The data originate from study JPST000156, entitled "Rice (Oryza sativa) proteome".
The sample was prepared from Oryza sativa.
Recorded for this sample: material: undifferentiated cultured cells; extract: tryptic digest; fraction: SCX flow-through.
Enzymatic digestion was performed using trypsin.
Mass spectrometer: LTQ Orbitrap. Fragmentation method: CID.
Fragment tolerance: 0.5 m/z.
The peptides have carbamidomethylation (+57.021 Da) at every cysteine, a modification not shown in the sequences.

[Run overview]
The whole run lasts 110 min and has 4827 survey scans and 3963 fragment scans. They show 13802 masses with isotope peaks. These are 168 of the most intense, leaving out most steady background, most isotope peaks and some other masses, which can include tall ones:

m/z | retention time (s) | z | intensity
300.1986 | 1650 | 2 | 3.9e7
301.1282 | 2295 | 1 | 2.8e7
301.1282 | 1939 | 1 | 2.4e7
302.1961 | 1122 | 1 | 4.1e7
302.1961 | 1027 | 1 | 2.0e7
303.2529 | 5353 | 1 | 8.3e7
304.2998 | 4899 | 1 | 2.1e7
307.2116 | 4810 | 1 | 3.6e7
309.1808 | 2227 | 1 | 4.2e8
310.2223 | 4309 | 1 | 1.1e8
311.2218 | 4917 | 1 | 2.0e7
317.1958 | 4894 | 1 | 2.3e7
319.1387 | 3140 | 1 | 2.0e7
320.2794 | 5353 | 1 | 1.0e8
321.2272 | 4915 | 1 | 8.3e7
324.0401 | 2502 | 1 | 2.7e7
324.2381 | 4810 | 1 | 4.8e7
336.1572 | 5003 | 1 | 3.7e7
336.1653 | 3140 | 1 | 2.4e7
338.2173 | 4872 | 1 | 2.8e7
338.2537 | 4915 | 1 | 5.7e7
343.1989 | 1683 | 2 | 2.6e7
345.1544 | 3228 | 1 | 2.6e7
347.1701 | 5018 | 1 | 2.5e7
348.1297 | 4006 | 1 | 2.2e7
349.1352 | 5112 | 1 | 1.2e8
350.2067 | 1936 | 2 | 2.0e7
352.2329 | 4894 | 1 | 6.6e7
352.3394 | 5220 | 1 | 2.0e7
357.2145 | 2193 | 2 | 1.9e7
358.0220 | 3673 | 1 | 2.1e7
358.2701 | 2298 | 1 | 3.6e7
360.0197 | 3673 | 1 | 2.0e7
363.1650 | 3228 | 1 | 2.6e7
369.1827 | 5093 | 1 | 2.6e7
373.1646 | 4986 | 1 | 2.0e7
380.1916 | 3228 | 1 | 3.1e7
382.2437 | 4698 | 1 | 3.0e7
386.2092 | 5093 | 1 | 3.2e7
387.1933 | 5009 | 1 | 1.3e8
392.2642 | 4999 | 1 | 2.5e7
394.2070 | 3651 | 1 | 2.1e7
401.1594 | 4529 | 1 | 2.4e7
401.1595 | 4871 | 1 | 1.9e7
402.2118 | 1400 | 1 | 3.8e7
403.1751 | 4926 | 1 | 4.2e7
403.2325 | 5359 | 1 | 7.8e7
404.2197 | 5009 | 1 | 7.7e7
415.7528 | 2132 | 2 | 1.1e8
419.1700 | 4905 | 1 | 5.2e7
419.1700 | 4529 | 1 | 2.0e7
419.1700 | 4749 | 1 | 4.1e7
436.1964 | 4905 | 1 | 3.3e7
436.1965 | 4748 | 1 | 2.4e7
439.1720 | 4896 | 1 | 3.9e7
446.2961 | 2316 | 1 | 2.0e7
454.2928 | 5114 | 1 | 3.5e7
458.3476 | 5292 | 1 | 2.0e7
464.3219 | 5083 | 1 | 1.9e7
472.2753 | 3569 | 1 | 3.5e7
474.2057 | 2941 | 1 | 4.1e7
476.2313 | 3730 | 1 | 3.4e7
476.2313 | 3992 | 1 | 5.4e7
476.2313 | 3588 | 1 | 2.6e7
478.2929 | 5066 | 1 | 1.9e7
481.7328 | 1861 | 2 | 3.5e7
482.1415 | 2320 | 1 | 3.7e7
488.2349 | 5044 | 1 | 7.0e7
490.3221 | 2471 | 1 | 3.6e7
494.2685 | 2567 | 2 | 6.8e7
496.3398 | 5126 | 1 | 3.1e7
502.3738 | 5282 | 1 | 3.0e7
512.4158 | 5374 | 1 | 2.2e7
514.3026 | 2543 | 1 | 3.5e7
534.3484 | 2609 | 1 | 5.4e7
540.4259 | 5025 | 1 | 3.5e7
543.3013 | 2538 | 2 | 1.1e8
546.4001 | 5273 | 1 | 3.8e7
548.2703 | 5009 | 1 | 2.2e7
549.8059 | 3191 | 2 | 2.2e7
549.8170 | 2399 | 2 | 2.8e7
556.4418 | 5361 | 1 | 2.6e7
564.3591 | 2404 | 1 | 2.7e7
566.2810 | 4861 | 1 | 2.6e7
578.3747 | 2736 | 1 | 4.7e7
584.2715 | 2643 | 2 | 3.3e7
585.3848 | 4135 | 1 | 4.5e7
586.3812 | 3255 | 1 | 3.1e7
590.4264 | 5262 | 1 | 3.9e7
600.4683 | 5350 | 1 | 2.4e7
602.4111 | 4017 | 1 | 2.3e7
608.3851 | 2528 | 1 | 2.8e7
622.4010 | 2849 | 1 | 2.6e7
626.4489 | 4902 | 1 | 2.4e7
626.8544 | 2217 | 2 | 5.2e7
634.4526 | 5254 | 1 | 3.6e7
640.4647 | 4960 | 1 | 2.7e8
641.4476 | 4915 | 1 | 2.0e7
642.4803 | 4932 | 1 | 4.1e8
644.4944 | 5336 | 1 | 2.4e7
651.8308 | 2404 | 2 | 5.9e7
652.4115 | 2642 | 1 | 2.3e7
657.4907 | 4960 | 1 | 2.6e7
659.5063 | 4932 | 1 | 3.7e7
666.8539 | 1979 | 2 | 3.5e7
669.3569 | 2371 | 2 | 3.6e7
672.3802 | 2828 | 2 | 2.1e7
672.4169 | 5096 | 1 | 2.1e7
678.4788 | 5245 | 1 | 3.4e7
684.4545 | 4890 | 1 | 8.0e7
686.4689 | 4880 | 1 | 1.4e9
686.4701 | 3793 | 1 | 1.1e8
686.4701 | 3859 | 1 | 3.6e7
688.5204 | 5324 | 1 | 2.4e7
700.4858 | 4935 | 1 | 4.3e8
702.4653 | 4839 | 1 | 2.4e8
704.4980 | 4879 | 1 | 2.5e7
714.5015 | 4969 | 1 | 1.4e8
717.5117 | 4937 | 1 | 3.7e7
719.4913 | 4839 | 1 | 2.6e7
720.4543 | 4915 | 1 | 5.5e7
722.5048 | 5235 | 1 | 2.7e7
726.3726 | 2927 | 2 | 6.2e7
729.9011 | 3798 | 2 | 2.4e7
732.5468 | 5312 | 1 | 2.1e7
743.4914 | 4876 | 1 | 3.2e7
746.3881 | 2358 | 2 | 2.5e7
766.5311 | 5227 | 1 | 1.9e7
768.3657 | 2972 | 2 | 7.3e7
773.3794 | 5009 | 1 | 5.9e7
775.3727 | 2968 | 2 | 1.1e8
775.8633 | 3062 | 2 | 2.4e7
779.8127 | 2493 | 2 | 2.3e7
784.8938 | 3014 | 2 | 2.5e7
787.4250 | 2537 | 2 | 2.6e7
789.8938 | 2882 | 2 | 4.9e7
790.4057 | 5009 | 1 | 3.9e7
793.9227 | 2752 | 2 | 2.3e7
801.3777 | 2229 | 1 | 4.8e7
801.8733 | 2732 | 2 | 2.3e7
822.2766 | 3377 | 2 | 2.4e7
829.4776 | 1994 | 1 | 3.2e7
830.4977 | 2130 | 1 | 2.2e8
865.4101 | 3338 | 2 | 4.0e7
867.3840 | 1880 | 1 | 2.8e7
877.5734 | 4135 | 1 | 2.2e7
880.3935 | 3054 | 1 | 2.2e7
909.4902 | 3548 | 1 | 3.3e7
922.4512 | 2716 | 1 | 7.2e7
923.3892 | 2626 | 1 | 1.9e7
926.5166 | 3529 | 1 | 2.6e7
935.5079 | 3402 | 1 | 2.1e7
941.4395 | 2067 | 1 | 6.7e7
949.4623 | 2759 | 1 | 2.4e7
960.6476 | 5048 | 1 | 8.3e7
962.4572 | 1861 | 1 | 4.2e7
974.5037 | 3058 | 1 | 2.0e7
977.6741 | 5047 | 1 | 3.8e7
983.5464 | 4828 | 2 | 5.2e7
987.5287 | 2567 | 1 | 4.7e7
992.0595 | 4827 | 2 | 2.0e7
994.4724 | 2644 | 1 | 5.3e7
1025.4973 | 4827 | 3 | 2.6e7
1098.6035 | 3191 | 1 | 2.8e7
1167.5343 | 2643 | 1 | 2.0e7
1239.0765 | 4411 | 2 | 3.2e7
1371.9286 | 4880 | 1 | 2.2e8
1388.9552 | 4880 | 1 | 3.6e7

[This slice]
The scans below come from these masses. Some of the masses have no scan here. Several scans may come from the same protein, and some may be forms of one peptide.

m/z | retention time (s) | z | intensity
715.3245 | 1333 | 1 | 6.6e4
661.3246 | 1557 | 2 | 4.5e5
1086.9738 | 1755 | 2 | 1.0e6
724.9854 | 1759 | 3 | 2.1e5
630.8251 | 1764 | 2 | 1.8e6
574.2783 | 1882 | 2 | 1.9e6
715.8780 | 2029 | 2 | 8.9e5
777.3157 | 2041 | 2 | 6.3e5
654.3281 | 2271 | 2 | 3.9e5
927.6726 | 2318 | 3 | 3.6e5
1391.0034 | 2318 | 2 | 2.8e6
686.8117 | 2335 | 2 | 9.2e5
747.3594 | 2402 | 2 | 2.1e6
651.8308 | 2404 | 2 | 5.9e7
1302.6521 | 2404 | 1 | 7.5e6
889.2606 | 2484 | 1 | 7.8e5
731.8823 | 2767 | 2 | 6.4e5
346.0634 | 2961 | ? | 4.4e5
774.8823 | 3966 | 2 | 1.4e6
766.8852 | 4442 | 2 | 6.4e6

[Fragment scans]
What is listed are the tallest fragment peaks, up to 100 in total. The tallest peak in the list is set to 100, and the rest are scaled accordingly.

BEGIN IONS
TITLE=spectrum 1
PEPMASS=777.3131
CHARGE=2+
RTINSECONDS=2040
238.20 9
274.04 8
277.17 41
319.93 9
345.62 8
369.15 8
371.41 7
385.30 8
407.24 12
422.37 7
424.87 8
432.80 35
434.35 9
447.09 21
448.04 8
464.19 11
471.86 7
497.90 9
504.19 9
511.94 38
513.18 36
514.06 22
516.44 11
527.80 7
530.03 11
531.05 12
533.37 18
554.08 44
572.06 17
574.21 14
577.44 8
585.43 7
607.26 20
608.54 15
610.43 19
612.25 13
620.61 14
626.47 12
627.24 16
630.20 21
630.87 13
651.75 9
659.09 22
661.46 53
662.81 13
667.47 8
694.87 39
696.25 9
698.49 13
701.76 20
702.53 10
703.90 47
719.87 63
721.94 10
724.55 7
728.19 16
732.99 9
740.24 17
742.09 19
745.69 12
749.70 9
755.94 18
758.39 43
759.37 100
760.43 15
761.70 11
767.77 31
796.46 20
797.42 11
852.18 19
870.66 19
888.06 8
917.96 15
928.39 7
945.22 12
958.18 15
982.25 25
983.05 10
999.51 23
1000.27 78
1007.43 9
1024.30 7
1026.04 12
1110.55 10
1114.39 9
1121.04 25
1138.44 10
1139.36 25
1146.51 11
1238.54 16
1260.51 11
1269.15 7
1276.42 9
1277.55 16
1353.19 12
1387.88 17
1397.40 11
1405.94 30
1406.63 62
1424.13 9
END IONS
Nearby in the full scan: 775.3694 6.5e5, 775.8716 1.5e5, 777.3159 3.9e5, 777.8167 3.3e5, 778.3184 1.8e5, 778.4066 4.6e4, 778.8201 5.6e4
Fragment matches: y2 +EE = 277.17 | y4 +NY = 554.08 | y5 +I = 667.47 | y7 +GQ = 852.18 | y9 +GD = 1024.30 | y10 +D = 1139.36 | y11 +V = 1238.54 | b5 = 530.03 | b8 +GDG = 759.37 | b10 +QI = 1000.27 | b11 +N = 1114.39 | b12 +Y = 1277.55 | b13 +E = 1406.63 | b12-NH3 = 1260.51 | b8 M+1 = 760.43
Peptide candidates:
#1 EADVDGDGQINYEE 0.99
From: Calmodulin-1 (CAM1-1, Q0JNS6) (or a close relative)

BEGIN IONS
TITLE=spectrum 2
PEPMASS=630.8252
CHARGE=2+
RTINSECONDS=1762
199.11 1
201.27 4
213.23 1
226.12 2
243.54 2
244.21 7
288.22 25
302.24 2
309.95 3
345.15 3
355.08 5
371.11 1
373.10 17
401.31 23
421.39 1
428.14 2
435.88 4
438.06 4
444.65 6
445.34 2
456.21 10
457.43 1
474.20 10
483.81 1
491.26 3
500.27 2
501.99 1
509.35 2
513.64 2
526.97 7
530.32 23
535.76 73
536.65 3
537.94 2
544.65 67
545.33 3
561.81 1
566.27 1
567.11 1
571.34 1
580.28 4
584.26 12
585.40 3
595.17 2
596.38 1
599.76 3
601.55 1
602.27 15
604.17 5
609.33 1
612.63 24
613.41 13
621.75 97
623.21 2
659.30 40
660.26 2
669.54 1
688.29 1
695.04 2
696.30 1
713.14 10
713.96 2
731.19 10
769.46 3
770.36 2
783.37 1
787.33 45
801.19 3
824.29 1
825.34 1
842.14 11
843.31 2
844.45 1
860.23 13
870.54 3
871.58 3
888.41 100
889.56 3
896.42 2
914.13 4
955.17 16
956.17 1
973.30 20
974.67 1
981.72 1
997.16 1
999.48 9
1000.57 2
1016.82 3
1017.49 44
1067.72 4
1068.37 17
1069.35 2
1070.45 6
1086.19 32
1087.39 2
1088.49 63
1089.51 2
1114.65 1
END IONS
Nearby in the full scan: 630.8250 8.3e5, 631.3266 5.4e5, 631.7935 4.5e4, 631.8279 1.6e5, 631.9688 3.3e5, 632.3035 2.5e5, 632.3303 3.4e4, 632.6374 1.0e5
Fragment matches: y2 +LR = 288.22 | y3 +L = 401.31 | y4 +E = 530.32 | y5 +E = 659.30 | y6 +Q = 787.33 | y7 +T = 888.41 | y7++ = 444.65 | y8 +E = 1017.49 | y9 +A = 1088.49 | y9++ = 544.65 | y10++ +A = 580.28 | b3 +TAA = 244.21 | b4 +E = 373.10 | b5 +T = 474.20 | b6 +Q = 602.27 | b7 +E = 731.19 | b8 +E = 860.23 | b9 +L = 973.30 | b10 +L = 1086.19 | y6-H2O = 769.46 | y7-H2O = 870.54 | y8-H2O = 999.48 | y9-H2O = 1070.45 | y9-H2O++ = 535.76 | b3-H2O = 226.12 | b4-H2O = 355.08 | b5-H2O = 456.21 | b6-H2O = 584.26 | b7-H2O = 713.14 | b8-H2O = 842.14 | b10-H2O = 1068.37 | a4 = 345.15 | parent-H2O++ = 621.75 | b6-H2O M+1 = 585.40 | y5 M+1 = 660.26 | b7-H2O M+1 = 713.96 | y7 M+1 = 889.56 | y8-H2O M+1 = 1000.57 | b10 M+1 = 1087.39 | y9 M+1 = 1089.51
Peptide candidates:
#1 TAAETQEELLR 0.99
From: Nascent polypeptide associated complex alpha chain (Os01g0938900, Q7F347)

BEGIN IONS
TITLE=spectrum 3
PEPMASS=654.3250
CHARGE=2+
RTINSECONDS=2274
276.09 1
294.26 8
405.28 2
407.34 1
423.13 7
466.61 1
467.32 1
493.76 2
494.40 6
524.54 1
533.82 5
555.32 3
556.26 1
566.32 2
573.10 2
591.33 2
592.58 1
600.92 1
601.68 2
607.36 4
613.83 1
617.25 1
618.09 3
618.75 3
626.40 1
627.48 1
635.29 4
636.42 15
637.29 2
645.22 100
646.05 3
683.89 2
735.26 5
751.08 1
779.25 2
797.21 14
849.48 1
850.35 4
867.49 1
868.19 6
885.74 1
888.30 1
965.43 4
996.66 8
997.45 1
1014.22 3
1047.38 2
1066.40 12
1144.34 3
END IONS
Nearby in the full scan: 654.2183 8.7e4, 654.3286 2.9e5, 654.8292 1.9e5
Fragment matches: y2 +FK = 294.26 | y3 +E = 423.13 | y4 +A = 494.40 | y5 +I = 607.36 | y6 +Q = 735.26 | y7 +D = 850.35 | y8 +D = 965.43 | y9 +T = 1066.40 | y9++ = 533.82 | b5 = 573.10 | b9 = 1014.22 | b5-H2O = 555.32 | b7-NH3 = 797.21 | b8-NH3 = 868.19 | b9-H2O = 996.66 | b10-NH3 = 1144.34 | parent-H2O++ = 645.22
Peptide candidates:
#1 QLTDDQIAEFK 0.99
From: Calmodulin-1 (CAM1-1, Q0JNS6) (or a close relative)

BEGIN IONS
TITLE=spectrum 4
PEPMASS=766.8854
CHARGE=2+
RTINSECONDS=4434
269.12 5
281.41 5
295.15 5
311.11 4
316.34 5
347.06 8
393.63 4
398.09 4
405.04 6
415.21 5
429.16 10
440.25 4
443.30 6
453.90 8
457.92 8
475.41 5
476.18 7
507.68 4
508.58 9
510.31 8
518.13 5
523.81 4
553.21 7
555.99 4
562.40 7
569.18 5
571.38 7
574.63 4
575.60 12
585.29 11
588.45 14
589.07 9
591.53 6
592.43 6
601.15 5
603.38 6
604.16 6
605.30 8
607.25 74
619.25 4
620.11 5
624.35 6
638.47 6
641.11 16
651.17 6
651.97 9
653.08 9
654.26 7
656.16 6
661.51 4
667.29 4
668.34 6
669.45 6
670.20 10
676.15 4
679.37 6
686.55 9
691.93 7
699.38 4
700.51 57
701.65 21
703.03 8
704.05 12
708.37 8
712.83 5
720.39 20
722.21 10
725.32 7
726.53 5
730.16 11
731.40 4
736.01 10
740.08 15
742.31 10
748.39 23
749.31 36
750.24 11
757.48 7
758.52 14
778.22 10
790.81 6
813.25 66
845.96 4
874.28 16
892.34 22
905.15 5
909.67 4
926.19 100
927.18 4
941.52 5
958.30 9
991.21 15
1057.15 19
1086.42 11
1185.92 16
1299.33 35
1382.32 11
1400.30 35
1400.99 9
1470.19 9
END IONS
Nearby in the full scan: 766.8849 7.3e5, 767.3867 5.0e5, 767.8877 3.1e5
Fragment matches: y3 +LTN = 347.06 | y4 +E = 476.18 | y5 +M = 607.25 | y8 +TAI = 892.34 | y9 +V = 991.21 | b5 = 429.16 | b7 +IV = 641.11 | b8 +T = 742.31 | b9 +A = 813.25 | b10 +I = 926.19 | b11 +M = 1057.15 | b13 +EL = 1299.33 | b14 +T = 1400.30 | y4-H2O = 457.92 | y5-H2O = 589.07 | y6-NH3 = 703.03 | y8-H2O = 874.28 | y10-H2O = 1086.42 | b14-H2O = 1382.32 | b10 M+1 = 927.18
Peptide candidates:
#1 AANGDIVTAIMELTN 0.99
From: Nascent polypeptide associated complex alpha chain (Os01g0938900, Q7F347)

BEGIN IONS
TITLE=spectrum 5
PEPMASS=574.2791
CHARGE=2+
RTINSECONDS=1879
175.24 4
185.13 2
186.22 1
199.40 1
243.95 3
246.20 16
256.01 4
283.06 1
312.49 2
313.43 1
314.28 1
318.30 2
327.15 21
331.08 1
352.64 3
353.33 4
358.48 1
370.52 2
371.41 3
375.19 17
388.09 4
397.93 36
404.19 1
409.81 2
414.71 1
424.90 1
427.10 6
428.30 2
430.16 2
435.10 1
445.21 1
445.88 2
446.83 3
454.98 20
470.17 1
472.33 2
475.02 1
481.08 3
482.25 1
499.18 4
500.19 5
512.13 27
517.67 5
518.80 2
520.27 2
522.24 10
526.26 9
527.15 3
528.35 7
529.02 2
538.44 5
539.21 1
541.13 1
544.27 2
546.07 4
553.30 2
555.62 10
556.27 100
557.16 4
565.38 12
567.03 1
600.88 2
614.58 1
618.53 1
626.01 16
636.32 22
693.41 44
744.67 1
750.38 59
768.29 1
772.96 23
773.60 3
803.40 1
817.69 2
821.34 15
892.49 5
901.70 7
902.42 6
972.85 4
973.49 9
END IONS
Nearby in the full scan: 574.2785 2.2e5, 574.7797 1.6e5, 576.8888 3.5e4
Fragment matches: y1 +R = 175.24 | y2 +A = 246.20 | y3 +E = 375.19 | y4 +F = 522.24 | y6 +GG = 636.32 | y7 +G = 693.41 | y8 +G = 750.38 | y9 +A = 821.34 | y10 +A = 892.49 | y10++ = 446.83 | y12++ +AA = 517.67 | b2 +(+42.01)-AA = 185.13 | b3 +A = 256.01 | b4 +A = 327.15 | b5 +A = 397.93 | b6 +G = 454.98 | b7 +G = 512.13 | b11 = 902.42 | b12 +A = 973.49 | parent-H2O++ = 565.38
Peptide candidates:
#1 (+42.01)-AAAAAGGGGFEAR 0.99
From: adenine phosphoribosyltransferase (LOC_Os12g39860, Q2QMV8)

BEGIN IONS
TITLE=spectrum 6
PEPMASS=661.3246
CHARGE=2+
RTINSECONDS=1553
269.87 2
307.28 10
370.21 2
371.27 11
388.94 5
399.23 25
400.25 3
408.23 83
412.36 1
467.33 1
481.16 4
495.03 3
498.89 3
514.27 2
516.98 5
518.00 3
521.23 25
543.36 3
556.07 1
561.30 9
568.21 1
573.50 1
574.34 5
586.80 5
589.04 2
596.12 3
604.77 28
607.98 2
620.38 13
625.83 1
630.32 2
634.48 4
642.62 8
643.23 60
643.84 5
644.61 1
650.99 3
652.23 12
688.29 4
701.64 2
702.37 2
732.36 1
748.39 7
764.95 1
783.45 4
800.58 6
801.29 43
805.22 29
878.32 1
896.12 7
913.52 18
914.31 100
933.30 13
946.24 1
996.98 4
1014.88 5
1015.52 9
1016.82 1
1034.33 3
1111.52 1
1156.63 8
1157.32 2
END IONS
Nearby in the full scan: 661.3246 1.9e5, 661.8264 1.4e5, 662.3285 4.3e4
Fragment matches: y2 +CK = 307.28 | y3 +T = 408.23 | y4 +I = 521.23 | y5 +V = 620.38 | y6 +Q = 748.39 | y7 +G = 805.22 | y8 +Q = 933.30 | y10++ +ST = 561.30 | y11++ +S = 604.77 | b4 = 388.94 | b6 +QG = 574.34 | b7 +Q = 702.37 | b8 +V = 801.29 | b9 +I = 914.31 | b10 +T = 1015.52 | b4-H2O = 371.27 | b8-H2O = 783.45 | parent-H2O++ = 652.23
Peptide candidates:
#1 (+42.01)-ASSTQGQVITCK 0.99
From: Alcohol dehydrogenase class-3 (Os02g0815500, Q0DWH1) (or a close relative)

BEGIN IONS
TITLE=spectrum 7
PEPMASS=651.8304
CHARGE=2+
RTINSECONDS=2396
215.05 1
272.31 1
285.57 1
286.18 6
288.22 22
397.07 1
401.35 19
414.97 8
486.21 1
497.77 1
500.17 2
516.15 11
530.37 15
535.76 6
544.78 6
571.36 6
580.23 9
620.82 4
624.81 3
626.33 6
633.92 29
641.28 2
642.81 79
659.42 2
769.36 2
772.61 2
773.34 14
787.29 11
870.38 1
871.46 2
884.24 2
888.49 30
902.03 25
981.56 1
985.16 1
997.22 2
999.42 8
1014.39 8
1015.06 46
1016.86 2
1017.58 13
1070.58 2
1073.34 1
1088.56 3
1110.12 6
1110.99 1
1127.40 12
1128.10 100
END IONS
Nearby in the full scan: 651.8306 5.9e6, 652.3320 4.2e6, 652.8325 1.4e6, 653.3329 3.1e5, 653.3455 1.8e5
Compared with scan 2, the neutral mass is about 42.01 Da heavier. Recurring here: that scan's y3, y4, y6, y7, y8, y9, y9++ and y10++. Moved by the same mass: that scan's b3 to 286.18, b4 to 414.97, b5 to 516.15, b7 to 773.34.
Fragment matches: y2 +LR = 288.22 | y3 +L = 401.35 | y4 +E = 530.37 | y6 +QE = 787.29 | y7 +T = 888.49 | y8 +E = 1017.58 | y9 +A = 1088.56 | y9++ = 544.78 | y10++ +A = 580.23 | b3 +(+42.01)-TAA = 286.18 | b4 +E = 414.97 | b5 +T = 516.15 | b7 +QE = 773.34 | y5-H2O = 641.28 | y8-H2O = 999.42 | y9-H2O = 1070.58 | y9-H2O++ = 535.76 | y10-H2O++ = 571.36 | b6-H2O = 626.33 | b8-H2O = 884.24 | parent-H2O++ = 642.81
Peptide candidates:
#1 (+42.01)-TAAETQEELLR 0.99
From: Nascent polypeptide associated complex alpha chain (Os01g0938900, Q7F347)

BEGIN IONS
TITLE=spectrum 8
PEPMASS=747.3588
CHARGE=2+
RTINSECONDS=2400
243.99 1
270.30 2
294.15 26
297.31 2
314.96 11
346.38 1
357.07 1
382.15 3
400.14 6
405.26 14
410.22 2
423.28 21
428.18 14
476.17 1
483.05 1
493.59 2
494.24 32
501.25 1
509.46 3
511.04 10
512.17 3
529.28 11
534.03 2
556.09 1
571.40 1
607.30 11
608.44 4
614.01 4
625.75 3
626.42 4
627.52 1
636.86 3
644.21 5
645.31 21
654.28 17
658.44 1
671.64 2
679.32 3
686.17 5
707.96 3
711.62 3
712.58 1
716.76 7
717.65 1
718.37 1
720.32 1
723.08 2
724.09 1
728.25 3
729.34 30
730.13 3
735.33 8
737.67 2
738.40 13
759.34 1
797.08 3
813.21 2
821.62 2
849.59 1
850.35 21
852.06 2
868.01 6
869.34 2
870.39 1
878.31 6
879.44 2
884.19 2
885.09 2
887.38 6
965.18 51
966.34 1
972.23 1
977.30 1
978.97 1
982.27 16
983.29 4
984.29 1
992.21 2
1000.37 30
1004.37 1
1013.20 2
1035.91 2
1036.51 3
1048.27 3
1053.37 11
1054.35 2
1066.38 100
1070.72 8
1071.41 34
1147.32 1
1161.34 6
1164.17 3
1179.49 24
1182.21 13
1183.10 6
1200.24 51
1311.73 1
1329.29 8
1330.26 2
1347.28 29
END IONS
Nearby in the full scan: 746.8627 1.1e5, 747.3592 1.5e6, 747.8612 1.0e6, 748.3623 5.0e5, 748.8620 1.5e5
Compared with scan 3, this peptide measures about 186.07 Da heavier. The peaks in common include scan 3's y2, y3, y4, y5, y6, y7, y8 and y9.
Fragment matches: y2 +FK = 294.15 | y3 +E = 423.28 | y4 +A = 494.24 | y5 +I = 607.30 | y6 +Q = 735.33 | y7 +D = 850.35 | y8 +D = 965.18 | y9 +T = 1066.38 | y10 +L = 1179.49 | y11++ +Q = 654.28 | b3 +ADQ = 314.96 | b4 +L = 428.18 | b5 +T = 529.28 | b6 +D = 644.21 | b8 +DQ = 887.38 | b9 +I = 1000.37 | b10 +A = 1071.41 | y11-H2O++ = 645.31 | b4-H2O = 410.22 | b5-H2O = 511.04 | b8-H2O = 869.34 | b10-H2O = 1053.37 | a4 = 400.14 | parent-H2O++ = 738.40 | y5 M+1 = 608.44 | b8-H2O M+1 = 870.39 | y8 M+1 = 966.34
Peptide candidates:
#1 ADQLTDDQIAEFK 0.99
From: Calmodulin-1 (CAM1-1, Q0JNS6) (or a close relative)

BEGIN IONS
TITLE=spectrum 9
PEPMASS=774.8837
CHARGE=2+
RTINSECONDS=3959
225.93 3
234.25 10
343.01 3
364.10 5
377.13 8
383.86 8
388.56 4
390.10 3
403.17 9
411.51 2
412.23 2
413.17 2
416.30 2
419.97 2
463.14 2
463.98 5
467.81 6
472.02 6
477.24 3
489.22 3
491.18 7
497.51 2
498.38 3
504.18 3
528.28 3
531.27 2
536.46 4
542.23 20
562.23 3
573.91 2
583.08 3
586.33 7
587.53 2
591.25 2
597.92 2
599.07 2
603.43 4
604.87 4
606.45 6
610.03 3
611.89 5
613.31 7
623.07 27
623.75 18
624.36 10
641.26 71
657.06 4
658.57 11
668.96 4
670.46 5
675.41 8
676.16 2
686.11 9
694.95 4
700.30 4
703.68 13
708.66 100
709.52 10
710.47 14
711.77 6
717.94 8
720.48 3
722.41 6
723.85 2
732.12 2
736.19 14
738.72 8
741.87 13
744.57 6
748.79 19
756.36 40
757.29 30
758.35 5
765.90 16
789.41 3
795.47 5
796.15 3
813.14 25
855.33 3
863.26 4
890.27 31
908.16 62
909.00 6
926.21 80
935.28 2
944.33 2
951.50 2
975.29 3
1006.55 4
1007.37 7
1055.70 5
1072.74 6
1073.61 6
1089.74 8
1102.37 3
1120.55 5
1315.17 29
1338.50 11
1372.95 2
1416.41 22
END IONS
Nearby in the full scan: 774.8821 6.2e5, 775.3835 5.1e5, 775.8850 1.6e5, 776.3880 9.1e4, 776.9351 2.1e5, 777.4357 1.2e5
Against scan 4, the neutral mass is about 16.00 Da heavier. Recurring here: scan 4's b7, b9 and b10. Moved by the same mass: scan 4's b14 to 1416.41, y5 to 623.07, y8 to 908.16, y9 to 1007.37.
Fragment matches: y5 = 623.07 | y6 +I = 736.19 | y8 +TA = 908.16 | y9 +V = 1007.37 | y10 +I = 1120.55 | b6 = 542.23 | b7 +V = 641.26 | b9 +TA = 813.14 | b10 +I = 926.21 | b14 = 1416.41 | y10-H2O = 1102.37 | b9-NH3 = 796.15 | parent-H2O++ = 765.90 | y8 M+1 = 909.00
Peptide candidates:
#1 AANGDIVTAIM(+15.99)ELTN 0.99
From: Nascent polypeptide associated complex alpha chain (Os01g0938900, Q7F347)

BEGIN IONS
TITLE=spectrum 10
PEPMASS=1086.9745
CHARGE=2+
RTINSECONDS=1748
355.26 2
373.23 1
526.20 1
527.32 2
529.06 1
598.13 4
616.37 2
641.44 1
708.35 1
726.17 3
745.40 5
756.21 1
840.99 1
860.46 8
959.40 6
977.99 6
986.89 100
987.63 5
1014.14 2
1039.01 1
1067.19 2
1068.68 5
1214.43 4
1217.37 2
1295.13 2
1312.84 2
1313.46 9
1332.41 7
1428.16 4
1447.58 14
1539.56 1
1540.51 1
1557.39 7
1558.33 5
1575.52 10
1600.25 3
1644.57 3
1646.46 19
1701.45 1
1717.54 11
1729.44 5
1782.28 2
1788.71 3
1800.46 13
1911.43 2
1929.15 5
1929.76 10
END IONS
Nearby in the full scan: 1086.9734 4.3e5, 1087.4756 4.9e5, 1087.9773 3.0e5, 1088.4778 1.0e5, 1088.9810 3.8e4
Fragment matches: y3 +EPK = 373.23 | y6 +SGV = 616.37 | y7 +E = 745.40 | y8 +D = 860.46 | y9 +V = 959.40 | y11 +EE = 1217.37 | y12 +D = 1332.41 | y13 +D = 1447.58 | y14 +Q = 1575.52 | y15 +A = 1646.46 | y16 +A = 1717.54 | y17 +A = 1788.71 | y19++ +PS = 986.89 | b6 = 527.32 | b8 +AQ = 726.17 | b12 = 1214.43 | b13 +V = 1313.46 | b16 +DES = 1644.57 | b18 +GV = 1800.46 | b19 +E = 1929.76 | y3-H2O = 355.26 | y19-H2O++ = 977.99 | b15-H2O = 1539.56
Peptide candidates:
#1 AEPSAAAQDDEEVDESGVEPK 0.99
From: Nascent polypeptide associated complex alpha chain (Os01g0938900, Q7F347)

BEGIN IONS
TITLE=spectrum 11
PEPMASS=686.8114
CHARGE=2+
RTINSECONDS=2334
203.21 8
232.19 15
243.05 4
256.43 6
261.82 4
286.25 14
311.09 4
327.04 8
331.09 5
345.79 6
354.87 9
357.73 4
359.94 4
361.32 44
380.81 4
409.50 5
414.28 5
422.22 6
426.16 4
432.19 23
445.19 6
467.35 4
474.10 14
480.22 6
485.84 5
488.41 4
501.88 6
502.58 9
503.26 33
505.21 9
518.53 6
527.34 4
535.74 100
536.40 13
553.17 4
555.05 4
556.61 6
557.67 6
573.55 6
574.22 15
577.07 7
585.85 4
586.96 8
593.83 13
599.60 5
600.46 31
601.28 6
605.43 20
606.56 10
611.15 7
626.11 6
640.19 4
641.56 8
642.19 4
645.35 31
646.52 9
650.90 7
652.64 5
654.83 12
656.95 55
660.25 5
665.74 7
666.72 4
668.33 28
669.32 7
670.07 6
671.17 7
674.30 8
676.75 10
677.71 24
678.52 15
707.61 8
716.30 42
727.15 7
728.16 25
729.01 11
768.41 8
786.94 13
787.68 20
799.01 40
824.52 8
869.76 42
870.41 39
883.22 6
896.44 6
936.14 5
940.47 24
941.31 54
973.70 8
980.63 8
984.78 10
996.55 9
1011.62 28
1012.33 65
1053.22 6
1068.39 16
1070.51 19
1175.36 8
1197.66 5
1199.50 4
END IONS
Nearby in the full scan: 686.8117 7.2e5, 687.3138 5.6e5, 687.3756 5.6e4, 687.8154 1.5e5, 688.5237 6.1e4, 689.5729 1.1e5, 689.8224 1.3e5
Fragment matches: y3 +GER = 361.32 | y4 +A = 432.19 | y5 +A = 503.26 | y6 +A = 574.22 | y7 +A = 645.35 | y8 +A = 716.30 | y12 = 1070.51 | y12++ = 535.74 | y13 +E = 1199.50 | y13++ = 600.46 | b6 = 656.95 | b7 +A = 728.16 | b9 +AA = 870.41 | b10 +A = 941.31 | b11 +A = 1012.33 | parent-H2O++ = 677.71 | y7 M+1 = 646.52 | b7 M+1 = 729.01
Peptide candidates:
#1 (+42.01)-MEPDAAAAAAAGER 0.99
From: Expressed protein (LOC_Os11g34190, Q2R2Z3)

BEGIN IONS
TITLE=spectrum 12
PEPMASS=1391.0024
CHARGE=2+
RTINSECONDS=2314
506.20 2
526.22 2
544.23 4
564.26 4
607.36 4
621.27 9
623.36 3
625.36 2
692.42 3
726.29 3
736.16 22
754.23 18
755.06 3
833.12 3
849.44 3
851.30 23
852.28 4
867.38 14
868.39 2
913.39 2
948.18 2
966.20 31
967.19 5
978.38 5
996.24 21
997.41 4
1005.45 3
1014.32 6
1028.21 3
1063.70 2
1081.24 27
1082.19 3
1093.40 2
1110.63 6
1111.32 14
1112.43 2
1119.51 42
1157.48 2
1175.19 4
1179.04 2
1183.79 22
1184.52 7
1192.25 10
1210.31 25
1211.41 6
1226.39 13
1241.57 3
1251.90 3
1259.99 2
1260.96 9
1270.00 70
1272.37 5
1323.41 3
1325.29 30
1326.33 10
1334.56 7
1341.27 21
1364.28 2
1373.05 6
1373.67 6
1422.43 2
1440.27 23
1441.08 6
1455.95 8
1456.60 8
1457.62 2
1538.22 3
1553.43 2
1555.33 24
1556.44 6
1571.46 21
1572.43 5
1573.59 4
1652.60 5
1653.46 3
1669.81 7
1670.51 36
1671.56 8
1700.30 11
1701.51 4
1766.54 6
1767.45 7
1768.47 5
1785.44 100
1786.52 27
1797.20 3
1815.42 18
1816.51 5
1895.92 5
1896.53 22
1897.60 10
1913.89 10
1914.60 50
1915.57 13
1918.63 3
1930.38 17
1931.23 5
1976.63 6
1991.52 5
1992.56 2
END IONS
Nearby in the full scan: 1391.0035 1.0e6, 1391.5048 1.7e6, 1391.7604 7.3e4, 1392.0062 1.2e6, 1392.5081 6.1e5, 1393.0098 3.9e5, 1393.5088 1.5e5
Fragment matches: y4 = 506.20 | y5 +D = 621.27 | y6 +D = 736.16 | y7 +D = 851.30 | y8 +D = 966.20 | y9 +D = 1081.24 | y10 +E = 1210.31 | y11 +D = 1325.29 | y12 +D = 1440.27 | y13 +D = 1555.33 | y14 +D = 1670.51 | y15 +D = 1785.44 | y16 +E = 1914.60 | y17++ +L = 1014.32 | y19++ +PI = 1119.51 | y20++ +E = 1183.79 | y22++ +GD = 1270.00 | b5 = 544.23 | b7 +PI = 754.23 | b8 +L = 867.38 | b9 +E = 996.24 | b10 +D = 1111.32 | b11 +D = 1226.39 | b13 +DD = 1456.60 | b14 +D = 1571.46 | y7-H2O = 833.12 | y8-H2O = 948.18 | y10-H2O = 1192.25 | y13-NH3 = 1538.22 | y22-H2O++ = 1260.96 | b5-H2O = 526.22 | b8-H2O = 849.44 | b9-H2O = 978.38 | b10-H2O = 1093.40 | b12-H2O = 1323.41 | b14-H2O = 1553.43 | a7 = 726.29 | b7 M+1 = 755.06 | y7 M+1 = 852.28 | b8 M+1 = 868.39 | y8 M+1 = 967.19 | b9 M+1 = 997.41 | y9 M+1 = 1082.19 | b10 M+1 = 1112.43 | y10 M+1 = 1211.41 | y11 M+1 = 1326.33 | y12 M+1 = 1441.08 | b13 M+1 = 1457.62 | y13 M+1 = 1556.44 | b14 M+1 = 1572.43 | y14 M+1 = 1671.56 | y15 M+1 = 1786.52 | y16 M+1 = 1915.57
Peptide candidates:
#1 IEGDEPILEDDDDDEDDDDDEDDK 0.99
From: Nascent polypeptide associated complex alpha chain (Os01g0938900, Q7F347)

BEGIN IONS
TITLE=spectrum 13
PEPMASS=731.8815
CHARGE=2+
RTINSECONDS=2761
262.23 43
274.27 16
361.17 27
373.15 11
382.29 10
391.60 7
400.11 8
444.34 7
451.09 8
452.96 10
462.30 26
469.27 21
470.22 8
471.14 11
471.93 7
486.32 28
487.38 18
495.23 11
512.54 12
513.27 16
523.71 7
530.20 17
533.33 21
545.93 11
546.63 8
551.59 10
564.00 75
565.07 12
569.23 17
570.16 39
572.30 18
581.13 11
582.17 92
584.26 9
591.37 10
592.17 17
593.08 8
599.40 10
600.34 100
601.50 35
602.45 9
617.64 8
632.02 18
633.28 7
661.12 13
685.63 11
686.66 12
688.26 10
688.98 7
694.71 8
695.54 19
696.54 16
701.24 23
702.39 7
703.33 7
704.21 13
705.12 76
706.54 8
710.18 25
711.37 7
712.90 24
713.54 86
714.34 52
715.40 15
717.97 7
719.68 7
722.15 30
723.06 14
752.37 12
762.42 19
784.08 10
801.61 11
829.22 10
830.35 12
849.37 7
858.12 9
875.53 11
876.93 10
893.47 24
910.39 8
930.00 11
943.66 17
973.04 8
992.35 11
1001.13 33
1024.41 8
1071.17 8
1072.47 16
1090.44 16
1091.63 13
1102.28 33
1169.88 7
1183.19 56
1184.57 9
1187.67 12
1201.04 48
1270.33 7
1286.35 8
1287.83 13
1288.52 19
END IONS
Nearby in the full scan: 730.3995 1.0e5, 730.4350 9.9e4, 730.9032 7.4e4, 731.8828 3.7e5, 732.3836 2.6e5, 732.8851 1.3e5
Fragment matches: y2 +SR = 262.23 | y3 +V = 361.17 | y4 +T = 462.30 | y5 +A = 533.33 | y7 +TQ = 762.42 | y8 +M = 893.47 | y9 +V = 992.35 | b4 = 471.14 | b5 +V = 570.16 | b6 +M = 701.24 | b10 = 1102.28 | b12 +VS = 1288.52 | y4-H2O = 444.34 | b11-NH3 = 1184.57 | b6 M+1 = 702.39
Peptide candidates:
#1 DIELVMTQATVSR 0.99
From: Nascent polypeptide associated complex alpha chain (Os01g0938900, Q7F347)

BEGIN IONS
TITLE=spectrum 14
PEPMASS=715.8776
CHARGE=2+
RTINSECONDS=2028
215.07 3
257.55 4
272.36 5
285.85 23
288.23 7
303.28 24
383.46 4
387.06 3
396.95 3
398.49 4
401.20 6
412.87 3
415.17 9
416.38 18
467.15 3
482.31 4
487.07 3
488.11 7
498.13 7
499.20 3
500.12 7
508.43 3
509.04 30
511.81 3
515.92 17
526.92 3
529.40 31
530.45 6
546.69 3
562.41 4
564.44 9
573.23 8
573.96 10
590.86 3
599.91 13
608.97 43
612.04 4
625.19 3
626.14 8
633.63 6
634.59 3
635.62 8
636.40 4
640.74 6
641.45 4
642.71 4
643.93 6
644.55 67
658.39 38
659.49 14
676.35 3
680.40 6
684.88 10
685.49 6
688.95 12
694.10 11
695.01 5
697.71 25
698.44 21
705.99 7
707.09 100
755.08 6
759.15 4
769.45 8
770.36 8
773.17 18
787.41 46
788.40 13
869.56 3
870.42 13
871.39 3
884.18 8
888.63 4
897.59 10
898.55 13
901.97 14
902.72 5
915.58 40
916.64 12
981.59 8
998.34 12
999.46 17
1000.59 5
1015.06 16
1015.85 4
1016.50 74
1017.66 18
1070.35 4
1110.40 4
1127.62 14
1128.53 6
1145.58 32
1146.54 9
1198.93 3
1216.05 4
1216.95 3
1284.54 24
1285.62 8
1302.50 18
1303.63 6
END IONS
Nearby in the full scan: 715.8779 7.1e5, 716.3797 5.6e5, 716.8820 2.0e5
Compared with scan 7, the neutral mass is about 128.09 Da heavier. Shared peaks include that scan's b3, b4 and b7. Moved by the same mass: that scan's y2 to 416.38 (y3 here), y3 to 529.40 (y4 here), y4 to 658.39 (y5 here), y6 to 915.58 (y7 here), y7 to 1016.50 (y8 here).
Fragment matches: y2 +RK = 303.28 | y3 +L = 416.38 | y4 +L = 529.40 | y5 +E = 658.39 | y6 +E = 787.41 | y7 +Q = 915.58 | y8 +T = 1016.50 | y8++ = 509.04 | y9 +E = 1145.58 | y10++ +A = 608.97 | y11++ +A = 644.55 | b2 +(+42.01)-TA = 215.07 | b3 +A = 285.85 | b4 +E = 415.17 | b7 +TQE = 773.17 | b11 = 1284.54 | y6-H2O = 769.45 | y8-NH3 = 999.46 | y9-H2O = 1127.62 | y9-H2O++ = 564.44 | y10-H2O++ = 599.91 | b5-H2O = 498.13 | b6-H2O = 626.14 | b9-NH3 = 998.34 | b10-H2O = 1110.40 | a4 = 387.06 | a5 = 488.11 | parent-H2O++ = 707.09 | b5-H2O M+1 = 499.20 | y4 M+1 = 530.45 | y5 M+1 = 659.49 | y6 M+1 = 788.40 | y7 M+1 = 916.64 | y8-NH3 M+1 = 1000.59 | y8 M+1 = 1017.66 | y9 M+1 = 1146.54 | b11 M+1 = 1285.62
Peptide candidates:
#1 (+42.01)-TAAETQEELLRK 0.99
From: Nascent polypeptide associated complex alpha chain (Os01g0938900, Q7F347)

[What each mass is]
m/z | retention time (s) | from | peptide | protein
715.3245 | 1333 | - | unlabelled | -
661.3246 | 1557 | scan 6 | (+42.01)-ASSTQGQVITCK | Os02g0815500 (or a close relative)
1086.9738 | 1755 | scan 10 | AEPSAAAQDDEEVDESGVEPK | Nascent polypeptide associated complex alpha chain (Q7F347)
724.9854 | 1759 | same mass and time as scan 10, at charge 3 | AEPSAAAQDDEEVDESGVEPK | Nascent polypeptide associated complex alpha chain (Q7F347)
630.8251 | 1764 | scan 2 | TAAETQEELLR | Nascent polypeptide associated complex alpha chain (Q7F347)
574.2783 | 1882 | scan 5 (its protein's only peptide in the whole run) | (+42.01)-AAAAAGGGGFEAR | adenine phosphoribosyltransferase (Q2QMV8) (rests on one peptide)
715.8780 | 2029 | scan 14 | (+42.01)-TAAETQEELLRK | Nascent polypeptide associated complex alpha chain (Q7F347)
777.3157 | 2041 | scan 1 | EADVDGDGQINYEE | CAM1-1 (or a close relative)
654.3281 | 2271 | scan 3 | QLTDDQIAEFK | CAM1-1 (or a close relative)
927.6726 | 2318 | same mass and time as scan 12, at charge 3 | IEGDEPILEDDDDDEDDDDDEDDK | Nascent polypeptide associated complex alpha chain (Q7F347)
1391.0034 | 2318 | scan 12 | IEGDEPILEDDDDDEDDDDDEDDK | Nascent polypeptide associated complex alpha chain (Q7F347)
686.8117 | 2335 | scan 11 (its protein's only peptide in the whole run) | (+42.01)-MEPDAAAAAAAGER | Expressed protein (Q2R2Z3) (rests on one peptide)
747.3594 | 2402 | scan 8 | ADQLTDDQIAEFK | CAM1-1 (or a close relative)
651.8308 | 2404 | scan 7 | (+42.01)-TAAETQEELLR | Nascent polypeptide associated complex alpha chain (Q7F347)
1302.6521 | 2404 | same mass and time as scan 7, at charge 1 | (+42.01)-TAAETQEELLR | Nascent polypeptide associated complex alpha chain (Q7F347)
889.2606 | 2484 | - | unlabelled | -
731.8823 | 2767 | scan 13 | DIELVMTQATVSR | Nascent polypeptide associated complex alpha chain (Q7F347)
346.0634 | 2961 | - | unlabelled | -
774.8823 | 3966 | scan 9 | AANGDIVTAIM(+15.99)ELTN | Nascent polypeptide associated complex alpha chain (Q7F347)
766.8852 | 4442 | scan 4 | AANGDIVTAIMELTN | Nascent polypeptide associated complex alpha chain (Q7F347)

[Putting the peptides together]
- Scans 1, 3 and 8: 3 peptides of Calmodulin-1 (CAM1-1, Q0JNS6). These scans cover residues 2-14 and 128-141 of its 149 residues. Each could also come from a close relative.
- Scans 2, 4, 7, 9, 10, 12, 13 and 14: 6 peptides of Nascent polypeptide associated complex alpha chain (Os01g0938900, Q7F347). These scans cover residues 2-13, 20-43, 146-179 and 188-202 of its 202 residues.